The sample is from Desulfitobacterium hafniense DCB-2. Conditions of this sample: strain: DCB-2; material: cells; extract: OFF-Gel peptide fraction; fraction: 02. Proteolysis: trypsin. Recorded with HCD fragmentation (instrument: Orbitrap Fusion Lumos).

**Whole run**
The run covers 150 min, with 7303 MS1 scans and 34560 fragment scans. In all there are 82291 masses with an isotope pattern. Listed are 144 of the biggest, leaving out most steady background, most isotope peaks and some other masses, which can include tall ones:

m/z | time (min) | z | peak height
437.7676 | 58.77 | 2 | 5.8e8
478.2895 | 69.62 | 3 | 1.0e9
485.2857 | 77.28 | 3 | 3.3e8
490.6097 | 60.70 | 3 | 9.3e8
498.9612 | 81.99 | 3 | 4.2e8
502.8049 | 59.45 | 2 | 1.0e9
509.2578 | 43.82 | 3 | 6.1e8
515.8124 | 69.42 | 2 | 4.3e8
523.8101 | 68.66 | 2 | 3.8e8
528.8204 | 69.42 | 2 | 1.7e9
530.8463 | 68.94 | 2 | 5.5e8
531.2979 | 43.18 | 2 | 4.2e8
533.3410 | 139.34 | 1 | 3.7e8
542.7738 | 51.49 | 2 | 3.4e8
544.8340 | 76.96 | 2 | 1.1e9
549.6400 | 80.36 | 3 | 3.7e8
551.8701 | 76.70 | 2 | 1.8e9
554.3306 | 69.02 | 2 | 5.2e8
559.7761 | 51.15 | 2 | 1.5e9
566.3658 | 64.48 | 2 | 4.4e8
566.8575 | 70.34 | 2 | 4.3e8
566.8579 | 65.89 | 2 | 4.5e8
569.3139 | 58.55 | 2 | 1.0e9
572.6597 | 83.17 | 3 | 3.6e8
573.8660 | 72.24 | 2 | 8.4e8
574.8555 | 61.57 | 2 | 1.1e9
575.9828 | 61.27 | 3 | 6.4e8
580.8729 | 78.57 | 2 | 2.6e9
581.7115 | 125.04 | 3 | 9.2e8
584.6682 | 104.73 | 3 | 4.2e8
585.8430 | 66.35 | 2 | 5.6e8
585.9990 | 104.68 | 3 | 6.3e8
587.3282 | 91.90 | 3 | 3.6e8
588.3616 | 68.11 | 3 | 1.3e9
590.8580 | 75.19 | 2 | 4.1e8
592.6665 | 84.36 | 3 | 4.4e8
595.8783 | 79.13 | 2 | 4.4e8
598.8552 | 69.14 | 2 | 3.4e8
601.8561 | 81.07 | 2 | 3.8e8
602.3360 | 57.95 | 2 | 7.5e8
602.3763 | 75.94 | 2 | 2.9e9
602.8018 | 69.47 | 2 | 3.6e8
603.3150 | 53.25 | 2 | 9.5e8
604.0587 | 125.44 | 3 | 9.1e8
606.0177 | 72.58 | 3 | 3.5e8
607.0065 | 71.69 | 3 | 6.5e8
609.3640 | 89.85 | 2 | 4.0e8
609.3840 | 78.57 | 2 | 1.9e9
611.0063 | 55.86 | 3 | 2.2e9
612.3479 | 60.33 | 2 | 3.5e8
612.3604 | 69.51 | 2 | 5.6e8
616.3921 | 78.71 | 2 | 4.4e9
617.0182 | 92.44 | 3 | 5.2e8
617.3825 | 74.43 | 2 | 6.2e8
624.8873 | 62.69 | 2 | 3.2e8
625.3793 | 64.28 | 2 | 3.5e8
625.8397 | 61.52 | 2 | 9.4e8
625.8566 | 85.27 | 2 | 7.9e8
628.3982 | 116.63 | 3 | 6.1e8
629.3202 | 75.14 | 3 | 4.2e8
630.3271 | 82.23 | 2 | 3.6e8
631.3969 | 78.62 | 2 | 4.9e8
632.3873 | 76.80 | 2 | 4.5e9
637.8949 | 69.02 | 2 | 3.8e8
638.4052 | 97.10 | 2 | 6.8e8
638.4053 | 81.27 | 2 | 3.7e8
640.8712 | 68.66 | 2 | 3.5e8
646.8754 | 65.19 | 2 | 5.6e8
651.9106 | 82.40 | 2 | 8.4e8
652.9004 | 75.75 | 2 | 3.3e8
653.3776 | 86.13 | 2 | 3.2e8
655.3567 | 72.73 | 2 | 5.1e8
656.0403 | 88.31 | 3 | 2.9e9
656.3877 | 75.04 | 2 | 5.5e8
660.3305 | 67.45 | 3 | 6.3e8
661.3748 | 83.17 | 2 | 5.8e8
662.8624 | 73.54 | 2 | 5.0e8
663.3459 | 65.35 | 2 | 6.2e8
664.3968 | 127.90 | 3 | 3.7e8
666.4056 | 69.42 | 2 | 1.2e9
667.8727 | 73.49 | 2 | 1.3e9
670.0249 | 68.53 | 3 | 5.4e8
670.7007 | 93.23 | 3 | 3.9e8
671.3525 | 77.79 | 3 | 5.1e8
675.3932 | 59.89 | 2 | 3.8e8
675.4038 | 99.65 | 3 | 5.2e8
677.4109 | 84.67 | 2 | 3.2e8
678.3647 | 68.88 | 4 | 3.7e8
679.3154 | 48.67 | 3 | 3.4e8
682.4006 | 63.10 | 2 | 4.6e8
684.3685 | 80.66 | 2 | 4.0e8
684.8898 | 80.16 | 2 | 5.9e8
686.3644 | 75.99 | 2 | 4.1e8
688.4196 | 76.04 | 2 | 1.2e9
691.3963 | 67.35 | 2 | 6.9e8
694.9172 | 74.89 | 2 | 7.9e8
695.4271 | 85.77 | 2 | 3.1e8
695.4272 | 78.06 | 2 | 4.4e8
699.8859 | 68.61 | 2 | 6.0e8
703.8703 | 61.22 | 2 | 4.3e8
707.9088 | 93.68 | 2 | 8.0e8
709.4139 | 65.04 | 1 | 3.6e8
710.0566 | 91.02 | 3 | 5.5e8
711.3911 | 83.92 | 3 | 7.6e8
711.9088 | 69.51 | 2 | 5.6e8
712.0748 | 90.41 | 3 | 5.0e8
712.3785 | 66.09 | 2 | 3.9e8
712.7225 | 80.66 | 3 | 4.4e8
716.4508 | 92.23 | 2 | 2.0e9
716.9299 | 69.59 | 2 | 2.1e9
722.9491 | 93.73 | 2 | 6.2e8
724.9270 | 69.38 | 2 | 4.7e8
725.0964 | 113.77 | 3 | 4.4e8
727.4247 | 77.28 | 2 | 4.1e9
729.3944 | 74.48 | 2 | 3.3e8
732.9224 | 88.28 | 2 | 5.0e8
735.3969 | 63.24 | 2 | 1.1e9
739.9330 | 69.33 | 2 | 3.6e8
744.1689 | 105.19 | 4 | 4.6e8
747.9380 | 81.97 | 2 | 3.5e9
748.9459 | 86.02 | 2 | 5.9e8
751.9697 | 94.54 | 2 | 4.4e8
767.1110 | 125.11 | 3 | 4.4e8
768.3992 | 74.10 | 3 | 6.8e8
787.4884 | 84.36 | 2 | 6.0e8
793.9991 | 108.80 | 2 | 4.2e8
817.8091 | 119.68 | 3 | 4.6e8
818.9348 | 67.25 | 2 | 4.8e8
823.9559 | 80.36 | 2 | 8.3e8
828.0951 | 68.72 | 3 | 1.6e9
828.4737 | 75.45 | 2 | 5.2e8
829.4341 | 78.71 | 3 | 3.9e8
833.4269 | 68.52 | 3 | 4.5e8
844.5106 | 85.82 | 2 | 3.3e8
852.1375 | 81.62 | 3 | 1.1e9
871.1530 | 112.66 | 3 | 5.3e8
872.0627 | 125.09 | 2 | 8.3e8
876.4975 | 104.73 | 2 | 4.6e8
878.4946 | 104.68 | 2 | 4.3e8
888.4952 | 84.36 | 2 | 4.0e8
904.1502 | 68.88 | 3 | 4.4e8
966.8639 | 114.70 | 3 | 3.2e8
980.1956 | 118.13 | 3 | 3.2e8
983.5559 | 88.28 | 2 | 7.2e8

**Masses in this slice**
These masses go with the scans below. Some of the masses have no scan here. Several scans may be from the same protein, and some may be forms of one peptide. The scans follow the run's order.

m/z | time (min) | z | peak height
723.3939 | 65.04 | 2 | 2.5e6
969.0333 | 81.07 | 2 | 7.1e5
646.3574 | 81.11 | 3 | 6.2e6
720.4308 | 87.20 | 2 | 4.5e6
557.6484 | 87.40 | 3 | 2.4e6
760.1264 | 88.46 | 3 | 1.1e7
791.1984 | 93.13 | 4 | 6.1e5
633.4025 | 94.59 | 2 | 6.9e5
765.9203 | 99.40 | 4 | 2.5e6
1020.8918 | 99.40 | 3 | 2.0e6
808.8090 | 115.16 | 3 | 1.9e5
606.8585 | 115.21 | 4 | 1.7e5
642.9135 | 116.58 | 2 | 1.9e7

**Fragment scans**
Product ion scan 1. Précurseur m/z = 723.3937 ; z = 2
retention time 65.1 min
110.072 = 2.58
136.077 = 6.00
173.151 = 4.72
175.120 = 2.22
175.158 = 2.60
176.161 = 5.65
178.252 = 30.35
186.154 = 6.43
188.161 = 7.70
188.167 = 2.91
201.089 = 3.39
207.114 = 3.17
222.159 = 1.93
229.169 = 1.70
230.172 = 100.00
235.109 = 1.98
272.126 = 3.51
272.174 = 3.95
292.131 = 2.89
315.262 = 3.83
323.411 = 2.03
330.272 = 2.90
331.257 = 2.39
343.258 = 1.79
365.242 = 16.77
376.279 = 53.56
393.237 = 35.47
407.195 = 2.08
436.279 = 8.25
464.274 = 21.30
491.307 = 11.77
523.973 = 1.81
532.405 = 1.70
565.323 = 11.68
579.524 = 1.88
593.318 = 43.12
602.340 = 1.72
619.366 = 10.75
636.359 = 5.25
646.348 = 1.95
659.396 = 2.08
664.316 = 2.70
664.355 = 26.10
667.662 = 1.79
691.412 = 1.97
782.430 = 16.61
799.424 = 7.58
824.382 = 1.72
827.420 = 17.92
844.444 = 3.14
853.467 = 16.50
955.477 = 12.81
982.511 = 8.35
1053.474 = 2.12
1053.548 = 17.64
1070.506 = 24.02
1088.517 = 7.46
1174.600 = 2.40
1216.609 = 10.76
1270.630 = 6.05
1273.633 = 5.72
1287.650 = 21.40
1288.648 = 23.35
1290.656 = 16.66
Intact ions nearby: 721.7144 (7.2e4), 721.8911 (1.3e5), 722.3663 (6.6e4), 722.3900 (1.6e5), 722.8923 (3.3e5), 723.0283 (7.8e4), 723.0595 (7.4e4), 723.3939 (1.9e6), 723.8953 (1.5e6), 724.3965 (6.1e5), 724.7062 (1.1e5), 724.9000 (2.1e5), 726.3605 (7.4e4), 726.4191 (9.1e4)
Annotated peaks: 376.279 (y1), 491.307 (y2), 619.366 (y3), 782.430 (y4), 853.467 (y5), 982.511 (y6), 1053.548 (y7), 393.237 (b1), 464.274 (b2), 593.318 (b3), 664.355 (b4), 827.420 (b5), 955.477 (b6), 1070.506 (b7), 602.340 (y3-17), 646.348 (b4-18), 1053.474 (b7-17), 365.242 (a1), 436.279 (a2), 565.323 (a3), 636.359 (a4), 799.424 (a5), 201.089 (internal AE), 207.114 (internal AY-28), 235.109 (internal AY), 272.126 (internal AEA), 292.131 (internal YQ), 136.077 (immonium Y), 230.172 (tag ion)
Sequence: [TMT6plex]-YAEAYQDK[TMT6plex] - 99%
Source protein: Glycosyl transferase family 2 (Dhaf_4473, B8FWH7)

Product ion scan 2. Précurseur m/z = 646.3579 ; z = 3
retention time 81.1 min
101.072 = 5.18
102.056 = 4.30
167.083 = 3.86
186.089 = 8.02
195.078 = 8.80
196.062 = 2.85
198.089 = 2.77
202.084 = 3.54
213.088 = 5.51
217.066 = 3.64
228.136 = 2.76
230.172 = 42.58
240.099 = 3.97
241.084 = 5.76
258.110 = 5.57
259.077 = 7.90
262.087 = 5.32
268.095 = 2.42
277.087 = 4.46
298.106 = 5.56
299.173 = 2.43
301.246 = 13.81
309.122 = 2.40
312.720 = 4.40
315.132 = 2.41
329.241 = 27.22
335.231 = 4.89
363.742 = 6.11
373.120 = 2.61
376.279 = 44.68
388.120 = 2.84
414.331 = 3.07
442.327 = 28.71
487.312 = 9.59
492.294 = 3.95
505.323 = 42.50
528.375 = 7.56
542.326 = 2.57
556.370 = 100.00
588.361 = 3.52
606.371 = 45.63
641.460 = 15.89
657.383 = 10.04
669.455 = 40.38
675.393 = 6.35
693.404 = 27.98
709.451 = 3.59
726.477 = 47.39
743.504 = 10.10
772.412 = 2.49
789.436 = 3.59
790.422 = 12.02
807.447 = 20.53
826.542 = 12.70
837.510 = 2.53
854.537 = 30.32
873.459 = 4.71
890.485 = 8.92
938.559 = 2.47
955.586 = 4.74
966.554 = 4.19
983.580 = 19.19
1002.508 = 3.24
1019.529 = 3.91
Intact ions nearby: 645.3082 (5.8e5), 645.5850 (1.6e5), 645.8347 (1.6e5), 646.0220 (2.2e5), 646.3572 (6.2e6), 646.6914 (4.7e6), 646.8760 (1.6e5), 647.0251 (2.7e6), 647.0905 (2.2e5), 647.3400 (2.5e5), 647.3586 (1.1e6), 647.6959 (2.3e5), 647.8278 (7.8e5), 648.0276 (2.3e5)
Annotated peaks: 376.279 (y1), 505.323 (y2), 606.371 (y3), 693.404 (y4), 807.447 (y5), 329.241 (b1), 442.327 (b2), 556.370 (b3), 669.455 (b4), 726.477 (b5), 854.537 (b6), 983.580 (b7), 487.312 (y2-18), 588.361 (y3-18), 675.393 (y4-18), 789.436 (y5-18), 790.422 (y5-17), 890.485 (y6-64), 1019.529 (y7-64), 709.451 (b5-17), 837.510 (b6-17), 966.554 (b7-17), 301.246 (a1), 414.331 (a2), 528.375 (a3), 641.460 (a4), 826.542 (a6), 955.586 (a7), 186.089 (internal GQ), 202.084 (internal NS), 228.136 (internal LN), 240.099 (internal QE-18), 258.110 (internal QE), 259.077 (internal EM[Oxidation]-18), 262.087 (internal M[Oxidation]N), 277.087 (internal EM[Oxidation]), 299.173 (internal LGQ), 315.132 (internal GQE), 101.072 (immonium Q), 102.056 (immonium E), 230.172 (tag ion)
Sequence: [TMT6plex]-VLNLGQEM[Oxidation]NSTEK[TMT6plex] - 99%
Source protein: Beta-lactamase domain protein (Dhaf_1013, B8FYI6)

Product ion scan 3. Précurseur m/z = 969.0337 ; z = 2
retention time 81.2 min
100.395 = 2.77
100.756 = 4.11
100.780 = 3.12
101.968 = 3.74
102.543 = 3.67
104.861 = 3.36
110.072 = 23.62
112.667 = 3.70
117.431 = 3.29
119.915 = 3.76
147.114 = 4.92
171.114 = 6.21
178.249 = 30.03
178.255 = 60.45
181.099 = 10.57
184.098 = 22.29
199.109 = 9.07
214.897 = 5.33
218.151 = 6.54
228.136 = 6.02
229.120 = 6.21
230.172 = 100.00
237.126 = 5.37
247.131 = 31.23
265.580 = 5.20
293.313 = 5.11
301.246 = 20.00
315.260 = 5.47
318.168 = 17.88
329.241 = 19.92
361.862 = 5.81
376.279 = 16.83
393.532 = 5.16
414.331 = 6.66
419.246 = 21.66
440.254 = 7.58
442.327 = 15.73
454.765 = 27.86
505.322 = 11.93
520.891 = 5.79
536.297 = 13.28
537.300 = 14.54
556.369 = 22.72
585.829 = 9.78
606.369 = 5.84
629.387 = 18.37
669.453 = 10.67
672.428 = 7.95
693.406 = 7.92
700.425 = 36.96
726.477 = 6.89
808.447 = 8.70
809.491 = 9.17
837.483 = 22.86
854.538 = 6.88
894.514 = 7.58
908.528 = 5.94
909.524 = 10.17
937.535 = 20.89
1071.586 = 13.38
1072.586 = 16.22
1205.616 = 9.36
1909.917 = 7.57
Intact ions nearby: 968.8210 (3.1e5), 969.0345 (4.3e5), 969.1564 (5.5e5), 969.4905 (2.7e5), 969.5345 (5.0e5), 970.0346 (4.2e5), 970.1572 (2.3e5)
The same neutral mass as scan 2, at another charge and at about the same time. Recurring here: scan 2's b3, b4, b5, b6, y1, y2, y3 and y4.
Annotated peaks: 376.279 (y1), 505.322 (y2), 606.369 (y3), 693.406 (y4), 329.241 (b1), 442.327 (b2), 556.369 (b3), 669.453 (b4), 726.477 (b5), 854.538 (b6), 301.246 (a1), 414.331 (a2), 230.172 (tag ion)
Sequence: [TMT6plex]-VLNLGQEM[Oxidation]NSTEK[TMT6plex] - 99%
Source protein: Beta-lactamase domain protein (Dhaf_1013, B8FYI6)

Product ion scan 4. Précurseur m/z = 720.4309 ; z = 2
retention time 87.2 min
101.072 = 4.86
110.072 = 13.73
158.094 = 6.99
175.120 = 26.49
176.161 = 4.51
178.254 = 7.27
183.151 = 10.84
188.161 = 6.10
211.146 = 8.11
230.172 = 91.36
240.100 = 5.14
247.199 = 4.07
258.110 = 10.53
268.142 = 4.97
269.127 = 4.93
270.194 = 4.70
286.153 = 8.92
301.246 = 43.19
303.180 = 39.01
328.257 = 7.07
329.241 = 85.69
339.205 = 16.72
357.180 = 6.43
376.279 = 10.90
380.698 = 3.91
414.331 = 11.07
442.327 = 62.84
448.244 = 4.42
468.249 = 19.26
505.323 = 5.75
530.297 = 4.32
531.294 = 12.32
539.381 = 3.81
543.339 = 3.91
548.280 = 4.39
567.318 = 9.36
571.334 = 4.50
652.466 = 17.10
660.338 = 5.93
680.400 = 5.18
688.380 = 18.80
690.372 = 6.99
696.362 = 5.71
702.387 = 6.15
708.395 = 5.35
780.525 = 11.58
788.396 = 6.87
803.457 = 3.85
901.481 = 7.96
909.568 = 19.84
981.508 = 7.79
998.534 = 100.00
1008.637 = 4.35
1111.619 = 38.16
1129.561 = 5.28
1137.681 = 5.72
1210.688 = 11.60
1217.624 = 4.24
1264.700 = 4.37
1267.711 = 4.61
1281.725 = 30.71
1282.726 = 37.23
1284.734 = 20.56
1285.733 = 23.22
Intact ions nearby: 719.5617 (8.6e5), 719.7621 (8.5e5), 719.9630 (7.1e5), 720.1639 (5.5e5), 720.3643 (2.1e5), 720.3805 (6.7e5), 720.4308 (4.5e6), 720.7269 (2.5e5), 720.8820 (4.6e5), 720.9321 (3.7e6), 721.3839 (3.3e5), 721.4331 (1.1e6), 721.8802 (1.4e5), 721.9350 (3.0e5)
Annotated peaks: 175.120 (y1), 303.180 (y2), 531.294 (y4), 660.338 (y5), 788.396 (y6), 901.481 (y7), 998.534 (y8), 1111.619 (y9), 329.241 (b1), 442.327 (b2), 539.381 (b3), 652.466 (b4), 780.525 (b5), 909.568 (b6), 1008.637 (b7), 1137.681 (b8), 158.094 (y1-17), 286.153 (y2-17), 981.508 (y8-17), 301.246 (a1), 414.331 (a2), 183.151 (internal IP-28), 211.146 (internal IP), 240.100 (internal QE-18), 258.110 (internal QE), 339.205 (internal PLQ), 357.180 (internal QEV), 468.249 (internal PLQE), 567.318 (internal PLQEV), 696.362 (internal PLQEVE), 101.072 (immonium Q), 230.172 (tag ion)
Sequence: [TMT6plex]-VIPLQEVEQR - 99%
Source protein: Sigma54 specific transcriptional regulator, Fis family (Dhaf_2964, B8FYR4)

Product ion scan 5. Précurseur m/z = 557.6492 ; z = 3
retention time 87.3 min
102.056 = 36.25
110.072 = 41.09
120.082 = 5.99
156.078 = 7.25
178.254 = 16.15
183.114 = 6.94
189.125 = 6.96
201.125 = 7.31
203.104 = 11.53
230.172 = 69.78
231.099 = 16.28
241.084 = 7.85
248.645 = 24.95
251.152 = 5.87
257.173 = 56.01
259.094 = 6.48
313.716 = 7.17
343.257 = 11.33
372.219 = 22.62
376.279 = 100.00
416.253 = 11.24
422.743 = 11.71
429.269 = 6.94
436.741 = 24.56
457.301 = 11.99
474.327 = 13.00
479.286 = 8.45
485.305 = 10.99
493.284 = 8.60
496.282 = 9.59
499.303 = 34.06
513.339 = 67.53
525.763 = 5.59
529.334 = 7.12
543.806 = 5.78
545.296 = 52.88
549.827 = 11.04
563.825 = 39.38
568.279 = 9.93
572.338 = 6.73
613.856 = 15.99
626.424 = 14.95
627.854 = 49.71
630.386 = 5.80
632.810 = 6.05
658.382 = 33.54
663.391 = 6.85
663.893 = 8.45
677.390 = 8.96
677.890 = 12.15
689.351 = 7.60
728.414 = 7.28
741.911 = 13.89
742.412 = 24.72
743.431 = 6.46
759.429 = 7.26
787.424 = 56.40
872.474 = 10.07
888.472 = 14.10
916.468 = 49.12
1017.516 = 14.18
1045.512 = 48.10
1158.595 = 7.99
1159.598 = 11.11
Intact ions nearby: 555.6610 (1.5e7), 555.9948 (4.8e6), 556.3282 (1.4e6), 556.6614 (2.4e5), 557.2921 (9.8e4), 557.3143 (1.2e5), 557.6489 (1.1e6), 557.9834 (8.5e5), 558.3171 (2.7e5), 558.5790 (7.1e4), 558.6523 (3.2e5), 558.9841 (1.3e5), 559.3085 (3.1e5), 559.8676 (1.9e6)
Annotated peaks: 376.279 (y1), 513.339 (y2), 257.173 (y2(2+)), 626.424 (y3), 313.716 (y3(2+)), 563.825 (y7(2+)), 416.253 (b1), 545.296 (b2), 658.382 (b3), 787.424 (b4), 916.468 (b5), 1045.512 (b6), 1158.595 (b7), 630.386 (a3), 759.429 (a4), 888.472 (a5), 1017.516 (a6), 231.099 (internal EE-28), 241.084 (internal EE-18), 251.152 (internal LH), 259.094 (internal EE), 102.056 (immonium E), 110.072 (immonium H), 230.172 (tag ion), 1159.598 (b7 13C)
Sequence: [TMT6plex]-WEIEEELHK[TMT6plex] - 99%
Source protein: Methylated-DNA--protein-cysteine methyltransferase (Dhaf_1333, B8G271)

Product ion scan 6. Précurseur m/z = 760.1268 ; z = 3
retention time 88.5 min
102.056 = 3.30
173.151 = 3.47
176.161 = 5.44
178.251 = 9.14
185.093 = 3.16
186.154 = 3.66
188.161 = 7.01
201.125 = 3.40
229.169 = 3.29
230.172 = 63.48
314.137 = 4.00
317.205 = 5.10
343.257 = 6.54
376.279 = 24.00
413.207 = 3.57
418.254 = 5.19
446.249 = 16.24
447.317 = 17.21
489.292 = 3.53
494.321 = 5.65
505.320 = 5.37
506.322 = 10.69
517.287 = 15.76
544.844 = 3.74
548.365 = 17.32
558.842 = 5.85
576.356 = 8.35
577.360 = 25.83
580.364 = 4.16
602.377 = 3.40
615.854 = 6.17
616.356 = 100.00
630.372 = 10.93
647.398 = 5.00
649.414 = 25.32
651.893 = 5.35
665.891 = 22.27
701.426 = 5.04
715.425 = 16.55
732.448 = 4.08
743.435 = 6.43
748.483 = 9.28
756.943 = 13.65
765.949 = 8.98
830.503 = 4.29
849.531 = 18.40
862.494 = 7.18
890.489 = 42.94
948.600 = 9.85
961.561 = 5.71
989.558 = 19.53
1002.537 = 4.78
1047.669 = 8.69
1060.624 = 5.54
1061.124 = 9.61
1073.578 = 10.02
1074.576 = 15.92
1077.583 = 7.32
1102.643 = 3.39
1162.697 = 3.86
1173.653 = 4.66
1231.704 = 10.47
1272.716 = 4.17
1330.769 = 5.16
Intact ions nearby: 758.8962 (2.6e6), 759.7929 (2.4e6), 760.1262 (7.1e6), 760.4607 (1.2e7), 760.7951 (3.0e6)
Annotated peaks: 376.279 (y1), 447.317 (y2), 548.365 (y3), 649.414 (y4), 748.483 (y5), 849.531 (y6), 948.600 (y7), 1047.669 (y8), 1162.697 (y9), 317.205 (b1), 446.249 (b2), 517.287 (b3), 630.372 (b4), 494.321 (b5(2+)), 558.842 (b6(2+)), 1231.704 (b7), 616.356 (b7(2+)), 1330.769 (b8), 665.891 (b8(2+)), 715.425 (b9(2+)), 765.949 (b10(2+)), 756.943 (b10-18(2+)), 418.254 (a2), 489.292 (a3), 602.377 (a4), 201.125 (internal VT), 102.056 (immonium E), 230.172 (tag ion)
Sequence: [TMT6plex]-SEALK[TMT6plex]EDVVTVTTAK[TMT6plex] - 99%
Source protein: MscS Mechanosensitive ion channel (Dhaf_0942, B8FYB8)

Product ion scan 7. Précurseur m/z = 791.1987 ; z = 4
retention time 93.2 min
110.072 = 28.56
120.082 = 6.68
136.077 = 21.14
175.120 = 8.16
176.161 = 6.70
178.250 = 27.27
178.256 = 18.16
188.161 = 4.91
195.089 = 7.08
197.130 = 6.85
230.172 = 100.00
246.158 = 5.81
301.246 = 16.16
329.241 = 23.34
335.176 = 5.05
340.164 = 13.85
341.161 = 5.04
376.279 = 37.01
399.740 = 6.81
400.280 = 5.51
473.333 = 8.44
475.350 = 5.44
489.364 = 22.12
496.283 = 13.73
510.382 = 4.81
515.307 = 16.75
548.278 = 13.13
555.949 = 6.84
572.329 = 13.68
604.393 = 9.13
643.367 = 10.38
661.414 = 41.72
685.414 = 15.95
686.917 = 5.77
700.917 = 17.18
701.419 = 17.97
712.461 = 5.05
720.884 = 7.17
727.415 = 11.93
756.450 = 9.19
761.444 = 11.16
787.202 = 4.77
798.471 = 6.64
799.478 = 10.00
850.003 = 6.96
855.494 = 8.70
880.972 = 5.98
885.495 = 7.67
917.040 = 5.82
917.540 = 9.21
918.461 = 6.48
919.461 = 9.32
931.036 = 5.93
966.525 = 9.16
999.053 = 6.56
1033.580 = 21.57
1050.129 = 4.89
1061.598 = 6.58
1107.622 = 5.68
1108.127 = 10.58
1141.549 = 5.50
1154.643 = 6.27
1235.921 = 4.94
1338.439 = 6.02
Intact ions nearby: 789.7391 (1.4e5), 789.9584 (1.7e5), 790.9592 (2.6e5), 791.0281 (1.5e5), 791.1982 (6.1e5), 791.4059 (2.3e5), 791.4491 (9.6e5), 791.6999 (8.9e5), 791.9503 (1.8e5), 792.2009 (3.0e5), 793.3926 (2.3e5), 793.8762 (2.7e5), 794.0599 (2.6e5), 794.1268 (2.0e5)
Annotated peaks: 376.279 (y1), 489.364 (y2), 604.393 (y3), 661.414 (y4), 798.471 (y5), 399.740 (y5(2+)), 855.494 (y6), 1154.643 (y9), 329.241 (b1), 400.280 (b2), 515.307 (b3), 572.329 (b4), 685.414 (b5), 756.450 (b6), 885.495 (b7), 700.917 (b10(2+)), 931.036 (b14(2+)), 966.525 (y7-18), 301.246 (a1), 195.089 (internal GH), 197.130 (internal PV), 110.072 (immonium H), 120.082 (immonium F), 136.077 (immonium Y), 230.172 (tag ion), 701.419 (b10(2+) 13C)
Sequence: [TMT6plex]-VADGIAETGK[TMT6plex]PVTYFGIEGHGDLK[TMT6plex] - 99%
Source protein: Altronate dehydratase (Dhaf_4418, B8FVM1)

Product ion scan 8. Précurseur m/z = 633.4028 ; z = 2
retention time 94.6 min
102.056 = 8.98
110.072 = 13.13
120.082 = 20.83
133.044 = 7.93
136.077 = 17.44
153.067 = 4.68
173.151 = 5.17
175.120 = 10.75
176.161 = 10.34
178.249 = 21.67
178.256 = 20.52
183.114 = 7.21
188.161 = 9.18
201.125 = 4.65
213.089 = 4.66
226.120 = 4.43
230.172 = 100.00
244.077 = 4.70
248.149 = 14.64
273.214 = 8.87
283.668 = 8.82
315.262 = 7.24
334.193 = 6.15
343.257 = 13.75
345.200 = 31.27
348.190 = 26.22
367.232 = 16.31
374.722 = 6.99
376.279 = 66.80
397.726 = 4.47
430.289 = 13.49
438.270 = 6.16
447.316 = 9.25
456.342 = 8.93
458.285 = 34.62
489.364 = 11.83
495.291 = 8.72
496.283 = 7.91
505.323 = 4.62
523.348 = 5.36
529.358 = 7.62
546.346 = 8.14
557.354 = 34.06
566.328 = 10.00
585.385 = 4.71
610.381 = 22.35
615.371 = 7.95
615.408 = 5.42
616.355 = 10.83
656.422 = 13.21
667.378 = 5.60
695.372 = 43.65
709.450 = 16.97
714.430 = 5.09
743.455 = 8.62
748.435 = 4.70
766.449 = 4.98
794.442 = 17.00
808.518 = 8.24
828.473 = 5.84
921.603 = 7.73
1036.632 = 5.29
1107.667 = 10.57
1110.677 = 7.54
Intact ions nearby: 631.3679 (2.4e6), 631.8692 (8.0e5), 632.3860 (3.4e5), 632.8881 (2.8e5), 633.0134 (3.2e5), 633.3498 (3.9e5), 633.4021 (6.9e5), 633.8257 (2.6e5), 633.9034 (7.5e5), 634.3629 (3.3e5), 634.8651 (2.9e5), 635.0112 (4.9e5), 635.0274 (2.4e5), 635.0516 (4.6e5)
Annotated peaks: 376.279 (y1), 523.348 (y2), 610.381 (y3), 709.450 (y4), 808.518 (y5), 921.603 (y6), 345.200 (b1), 458.285 (b2), 557.354 (b3), 656.422 (b4), 743.455 (b5), 430.289 (a2), 529.358 (a3), 120.082 (immonium F), 230.172 (tag ion)
Sequence: [TMT6plex]-DLVVSFK[TMT6plex] - 99%
Source protein: Altronate dehydratase (Dhaf_4418, B8FVM1)

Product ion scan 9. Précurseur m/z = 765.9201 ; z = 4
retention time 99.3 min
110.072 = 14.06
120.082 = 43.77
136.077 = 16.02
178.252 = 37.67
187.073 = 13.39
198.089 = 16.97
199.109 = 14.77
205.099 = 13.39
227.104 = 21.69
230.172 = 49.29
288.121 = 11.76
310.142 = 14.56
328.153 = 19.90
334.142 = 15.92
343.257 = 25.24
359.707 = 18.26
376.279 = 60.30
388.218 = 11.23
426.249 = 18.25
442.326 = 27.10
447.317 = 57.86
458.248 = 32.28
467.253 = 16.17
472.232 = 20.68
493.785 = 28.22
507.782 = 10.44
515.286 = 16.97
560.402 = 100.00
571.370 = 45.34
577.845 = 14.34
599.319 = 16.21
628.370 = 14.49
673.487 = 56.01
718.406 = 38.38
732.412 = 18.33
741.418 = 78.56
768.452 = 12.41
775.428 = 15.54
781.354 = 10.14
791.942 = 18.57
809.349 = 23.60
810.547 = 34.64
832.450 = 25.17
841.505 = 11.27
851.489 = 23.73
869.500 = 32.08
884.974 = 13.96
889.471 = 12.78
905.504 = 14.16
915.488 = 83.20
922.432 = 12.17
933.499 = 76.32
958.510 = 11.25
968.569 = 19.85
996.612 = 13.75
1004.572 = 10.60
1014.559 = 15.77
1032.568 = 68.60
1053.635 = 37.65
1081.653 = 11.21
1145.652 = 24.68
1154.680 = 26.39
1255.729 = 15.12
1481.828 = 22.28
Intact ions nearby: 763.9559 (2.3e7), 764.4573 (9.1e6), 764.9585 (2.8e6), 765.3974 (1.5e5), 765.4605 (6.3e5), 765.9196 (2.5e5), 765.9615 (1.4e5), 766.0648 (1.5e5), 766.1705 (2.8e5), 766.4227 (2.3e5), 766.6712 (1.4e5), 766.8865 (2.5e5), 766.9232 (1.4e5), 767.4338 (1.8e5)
Annotated peaks: 376.279 (y1), 447.317 (y2), 560.402 (y3), 673.487 (y4), 810.547 (y5), 996.612 (y7), 1053.635 (y8), 1154.680 (y9), 577.845 (y9(2+)), 1255.729 (y10), 628.370 (y10(2+)), 1481.828 (y12), 741.418 (y12(2+)), 791.942 (y13(2+)), 884.974 (y15(2+)), 958.510 (y16(2+)), 343.257 (b1), 442.326 (b2), 571.370 (b3), 718.406 (b4), 775.428 (b5), 832.450 (b6), 933.499 (b7), 1032.568 (b8), 1145.652 (b9), 732.412 (y12-18(2+)), 768.452 (b6-64), 869.500 (b7-64), 915.488 (b7-18), 968.569 (b8-64), 1014.559 (b8-18), 1081.653 (b9-64), 905.504 (a7), 1004.572 (a8), 187.073 (internal GE), 199.109 (internal TP), 205.099 (internal FG), 227.104 (internal PE), 288.121 (internal GET), 310.142 (internal ETP-18), 328.153 (internal ETP), 334.142 (internal FGE), 110.072 (immonium H), 120.082 (immonium F), 230.172 (tag ion)
Sequence: [TMT6plex]-LVEM[Oxidation]GGTVIFGETPETTGGEHILAK[TMT6plex] - 99%
Source protein: Altronate dehydratase (Dhaf_4418, B8FVM1)

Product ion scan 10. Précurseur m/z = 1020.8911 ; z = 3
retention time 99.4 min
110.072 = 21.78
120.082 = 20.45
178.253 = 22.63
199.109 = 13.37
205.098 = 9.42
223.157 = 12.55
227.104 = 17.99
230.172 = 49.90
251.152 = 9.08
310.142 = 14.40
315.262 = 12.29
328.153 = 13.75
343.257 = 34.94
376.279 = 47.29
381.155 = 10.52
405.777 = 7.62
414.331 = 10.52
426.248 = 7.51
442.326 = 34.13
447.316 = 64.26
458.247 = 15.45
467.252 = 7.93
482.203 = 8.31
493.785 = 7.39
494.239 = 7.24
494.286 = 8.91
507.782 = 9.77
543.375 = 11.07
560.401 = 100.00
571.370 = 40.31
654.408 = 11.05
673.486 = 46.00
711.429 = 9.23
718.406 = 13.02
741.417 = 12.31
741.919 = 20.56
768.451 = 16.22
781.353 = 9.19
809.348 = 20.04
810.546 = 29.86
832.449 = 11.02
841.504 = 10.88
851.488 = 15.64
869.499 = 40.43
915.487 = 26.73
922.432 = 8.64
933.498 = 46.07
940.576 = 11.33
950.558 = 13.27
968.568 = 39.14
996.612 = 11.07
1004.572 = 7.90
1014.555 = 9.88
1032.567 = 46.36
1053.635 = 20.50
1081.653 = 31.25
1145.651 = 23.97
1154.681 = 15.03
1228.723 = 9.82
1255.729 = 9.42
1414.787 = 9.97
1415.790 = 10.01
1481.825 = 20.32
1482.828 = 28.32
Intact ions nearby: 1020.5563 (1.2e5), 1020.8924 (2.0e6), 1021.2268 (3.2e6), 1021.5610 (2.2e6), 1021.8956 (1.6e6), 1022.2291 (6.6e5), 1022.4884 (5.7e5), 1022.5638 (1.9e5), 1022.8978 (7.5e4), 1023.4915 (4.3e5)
The same neutral mass as scan 9, in a different charge state and at about the same time. Recurring here: scan 9's y4, y5, y7, y8, y9, y10, y12 and y12(2+).
Annotated peaks: 376.279 (y1), 447.316 (y2), 560.401 (y3), 673.486 (y4), 810.546 (y5), 405.777 (y5(2+)), 996.612 (y7), 1053.635 (y8), 1154.681 (y9), 1255.729 (y10), 1481.825 (y12), 741.417 (y12(2+)), 343.257 (b1), 442.326 (b2), 571.370 (b3), 718.406 (b4), 832.449 (b6), 933.498 (b7), 1032.567 (b8), 1145.651 (b9), 654.408 (b4-64), 711.429 (b5-64), 768.451 (b6-64), 869.499 (b7-64), 915.487 (b7-18), 968.568 (b8-64), 1014.555 (b8-18), 1081.653 (b9-64), 1228.723 (b10-64), 1414.787 (b12-64), 315.262 (a1), 414.331 (a2), 543.375 (a3), 1004.572 (a8), 199.109 (internal TP), 205.098 (internal FG), 223.157 (internal HI-28), 227.104 (internal PE), 251.152 (internal HI), 310.142 (internal ETP-18), 328.153 (internal ETP), 381.155 (internal GGEH), 110.072 (immonium H), 120.082 (immonium F), 230.172 (tag ion), 741.919 (y12(2+) 13C), 1415.790 (b12-64 13C), 1482.828 (y12 13C)
Sequence: [TMT6plex]-LVEM[Oxidation]GGTVIFGETPETTGGEHILAK[TMT6plex] - 99%
Source protein: Altronate dehydratase (Dhaf_4418, B8FVM1)

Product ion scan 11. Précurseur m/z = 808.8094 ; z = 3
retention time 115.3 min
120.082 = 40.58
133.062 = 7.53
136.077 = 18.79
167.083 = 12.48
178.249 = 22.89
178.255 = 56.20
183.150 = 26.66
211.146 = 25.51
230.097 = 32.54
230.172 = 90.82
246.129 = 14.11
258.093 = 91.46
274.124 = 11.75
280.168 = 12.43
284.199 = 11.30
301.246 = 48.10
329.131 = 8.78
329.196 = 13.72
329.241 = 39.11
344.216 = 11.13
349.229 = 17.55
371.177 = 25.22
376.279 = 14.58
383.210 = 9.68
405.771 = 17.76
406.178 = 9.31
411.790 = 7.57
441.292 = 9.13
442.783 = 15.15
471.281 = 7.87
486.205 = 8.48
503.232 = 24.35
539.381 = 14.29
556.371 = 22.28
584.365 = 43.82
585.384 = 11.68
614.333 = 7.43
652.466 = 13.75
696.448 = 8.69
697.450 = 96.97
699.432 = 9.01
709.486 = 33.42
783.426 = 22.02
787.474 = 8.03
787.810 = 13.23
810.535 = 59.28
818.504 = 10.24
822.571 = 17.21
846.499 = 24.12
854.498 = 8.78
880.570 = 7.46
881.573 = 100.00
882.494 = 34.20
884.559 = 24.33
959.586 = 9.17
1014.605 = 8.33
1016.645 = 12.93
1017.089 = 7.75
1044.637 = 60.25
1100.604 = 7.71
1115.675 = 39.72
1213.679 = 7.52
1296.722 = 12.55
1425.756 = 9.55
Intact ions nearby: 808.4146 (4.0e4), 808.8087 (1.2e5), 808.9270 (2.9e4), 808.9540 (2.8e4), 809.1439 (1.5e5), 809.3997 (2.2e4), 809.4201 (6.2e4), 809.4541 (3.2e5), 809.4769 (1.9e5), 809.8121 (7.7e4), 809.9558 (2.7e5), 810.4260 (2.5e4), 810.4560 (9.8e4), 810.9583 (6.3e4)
Annotated peaks: 329.196 (y3), 884.559 (y6), 442.783 (y6(2+)), 1213.679 (y9), 329.241 (b1), 539.381 (b3), 652.466 (b4), 709.486 (b5), 822.571 (b6), 1296.722 (y10-64), 1425.756 (y11-64), 301.246 (a1), 787.474 (precursor-64(3+)), 230.172 (tag ion), 787.810 (precursor-64(3+) 13C)
Sequence: [TMT6plex]-VPIIGLLEM[Oxidation]AEEPTK[TMT6plex]PGR - 90%
Source protein: Altronate dehydratase (Dhaf_4418, B8FVM1)

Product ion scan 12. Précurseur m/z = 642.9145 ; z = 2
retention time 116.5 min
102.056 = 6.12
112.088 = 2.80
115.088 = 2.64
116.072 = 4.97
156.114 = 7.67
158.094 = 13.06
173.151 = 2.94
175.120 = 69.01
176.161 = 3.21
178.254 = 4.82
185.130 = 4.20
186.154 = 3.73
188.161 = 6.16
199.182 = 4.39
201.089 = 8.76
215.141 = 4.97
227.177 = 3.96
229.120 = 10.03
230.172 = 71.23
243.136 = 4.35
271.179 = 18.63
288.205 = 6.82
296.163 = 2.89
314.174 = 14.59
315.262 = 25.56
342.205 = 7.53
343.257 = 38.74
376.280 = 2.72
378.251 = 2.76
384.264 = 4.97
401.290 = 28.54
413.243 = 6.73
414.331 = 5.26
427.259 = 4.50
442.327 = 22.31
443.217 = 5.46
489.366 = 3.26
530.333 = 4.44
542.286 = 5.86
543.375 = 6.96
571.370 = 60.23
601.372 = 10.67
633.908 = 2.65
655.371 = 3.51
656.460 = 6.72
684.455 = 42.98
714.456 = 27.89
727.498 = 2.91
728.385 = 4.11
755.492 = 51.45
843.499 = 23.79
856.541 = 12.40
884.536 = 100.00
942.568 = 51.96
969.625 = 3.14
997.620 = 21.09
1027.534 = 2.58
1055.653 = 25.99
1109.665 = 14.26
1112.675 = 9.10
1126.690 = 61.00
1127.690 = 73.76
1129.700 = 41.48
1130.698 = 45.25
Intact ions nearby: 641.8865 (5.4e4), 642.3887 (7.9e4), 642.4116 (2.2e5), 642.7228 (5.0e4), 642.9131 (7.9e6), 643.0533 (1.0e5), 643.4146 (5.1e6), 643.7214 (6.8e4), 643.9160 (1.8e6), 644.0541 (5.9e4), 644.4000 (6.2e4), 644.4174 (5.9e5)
Annotated peaks: 175.120 (y1), 288.205 (y2), 401.290 (y3), 530.333 (y4), 601.372 (y5), 714.456 (y6), 843.499 (y7), 942.568 (y8), 343.257 (b1), 442.327 (b2), 571.370 (b3), 684.455 (b4), 755.492 (b5), 884.536 (b6), 997.620 (b7), 158.094 (y1-17), 271.179 (y2-17), 384.264 (y3-17), 315.262 (a1), 414.331 (a2), 543.375 (a3), 656.460 (a4), 727.498 (a5), 856.541 (a6), 969.625 (a7), 633.908 (precursor-18(2+)), 185.130 (internal IA), 199.182 (internal IL-28), 201.089 (internal AE), 215.141 (internal EI-28), 227.177 (internal IL), 229.120 (internal VE), 243.136 (internal EI), 296.163 (internal EIA-18), 314.174 (internal EIA), 342.205 (internal VEI), 413.243 (internal VEIA), 427.259 (internal IAEI), 443.217 (internal EIAE), 102.056 (immonium E), 112.088 (immonium R-17), 230.172 (tag ion)
Sequence: [TMT6plex]-LVEIAEILR - 99%
Source protein: Beta-lactamase domain protein (Dhaf_1013, B8FYI6)

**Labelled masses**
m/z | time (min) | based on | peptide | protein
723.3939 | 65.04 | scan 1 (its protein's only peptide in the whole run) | [TMT6plex]-YAEAYQDK[TMT6plex] | Glycosyl transferase family 2 (B8FWH7) (rests on one peptide)
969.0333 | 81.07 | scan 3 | [TMT6plex]-VLNLGQEM[Oxidation]NSTEK[TMT6plex] | Beta-lactamase domain protein (B8FYI6)
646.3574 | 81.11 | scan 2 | [TMT6plex]-VLNLGQEM[Oxidation]NSTEK[TMT6plex] | Beta-lactamase domain protein (B8FYI6)
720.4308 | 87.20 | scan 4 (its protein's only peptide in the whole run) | [TMT6plex]-VIPLQEVEQR | Sigma54 specific transcriptional regulator, Fis family (B8FYR4) (rests on one peptide)
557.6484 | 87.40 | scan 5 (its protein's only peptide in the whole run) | [TMT6plex]-WEIEEELHK[TMT6plex] | Methylated-DNA--protein-cysteine methyltransferase (B8G271) (rests on one peptide)
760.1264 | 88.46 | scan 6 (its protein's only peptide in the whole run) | [TMT6plex]-SEALK[TMT6plex]EDVVTVTTAK[TMT6plex] | MscS Mechanosensitive ion channel (B8FYB8) (rests on one peptide)
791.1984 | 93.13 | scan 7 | [TMT6plex]-VADGIAETGK[TMT6plex]PVTYFGIEGHGDLK[TMT6plex] | Altronate dehydratase (B8FVM1)
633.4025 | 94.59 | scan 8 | [TMT6plex]-DLVVSFK[TMT6plex] | Altronate dehydratase (B8FVM1)
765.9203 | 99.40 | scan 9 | [TMT6plex]-LVEM[Oxidation]GGTVIFGETPETTGGEHILAK[TMT6plex] | Altronate dehydratase (B8FVM1)
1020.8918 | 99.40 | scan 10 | [TMT6plex]-LVEM[Oxidation]GGTVIFGETPETTGGEHILAK[TMT6plex] | Altronate dehydratase (B8FVM1)
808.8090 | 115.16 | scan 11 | [TMT6plex]-VPIIGLLEM[Oxidation]AEEPTK[TMT6plex]PGR | Altronate dehydratase (B8FVM1)
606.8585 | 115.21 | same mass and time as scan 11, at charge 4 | [TMT6plex]-VPIIGLLEM[Oxidation]AEEPTK[TMT6plex]PGR | Altronate dehydratase (B8FVM1)
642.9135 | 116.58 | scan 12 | [TMT6plex]-LVEIAEILR | Beta-lactamase domain protein (B8FYI6)

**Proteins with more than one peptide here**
- Scans 2, 3 and 12: 2 peptides of Beta-lactamase domain protein (Dhaf_1013, B8FYI6). These scans cover residues 117-129 and 249-257 of its 322 residues.
- Scans 7, 8, 9, 10 and 11: 4 peptides of Altronate dehydratase (Dhaf_4418, B8FVM1). These scans cover residues 92-115, 143-149, 172-196 and 256-273 of its 384 residues.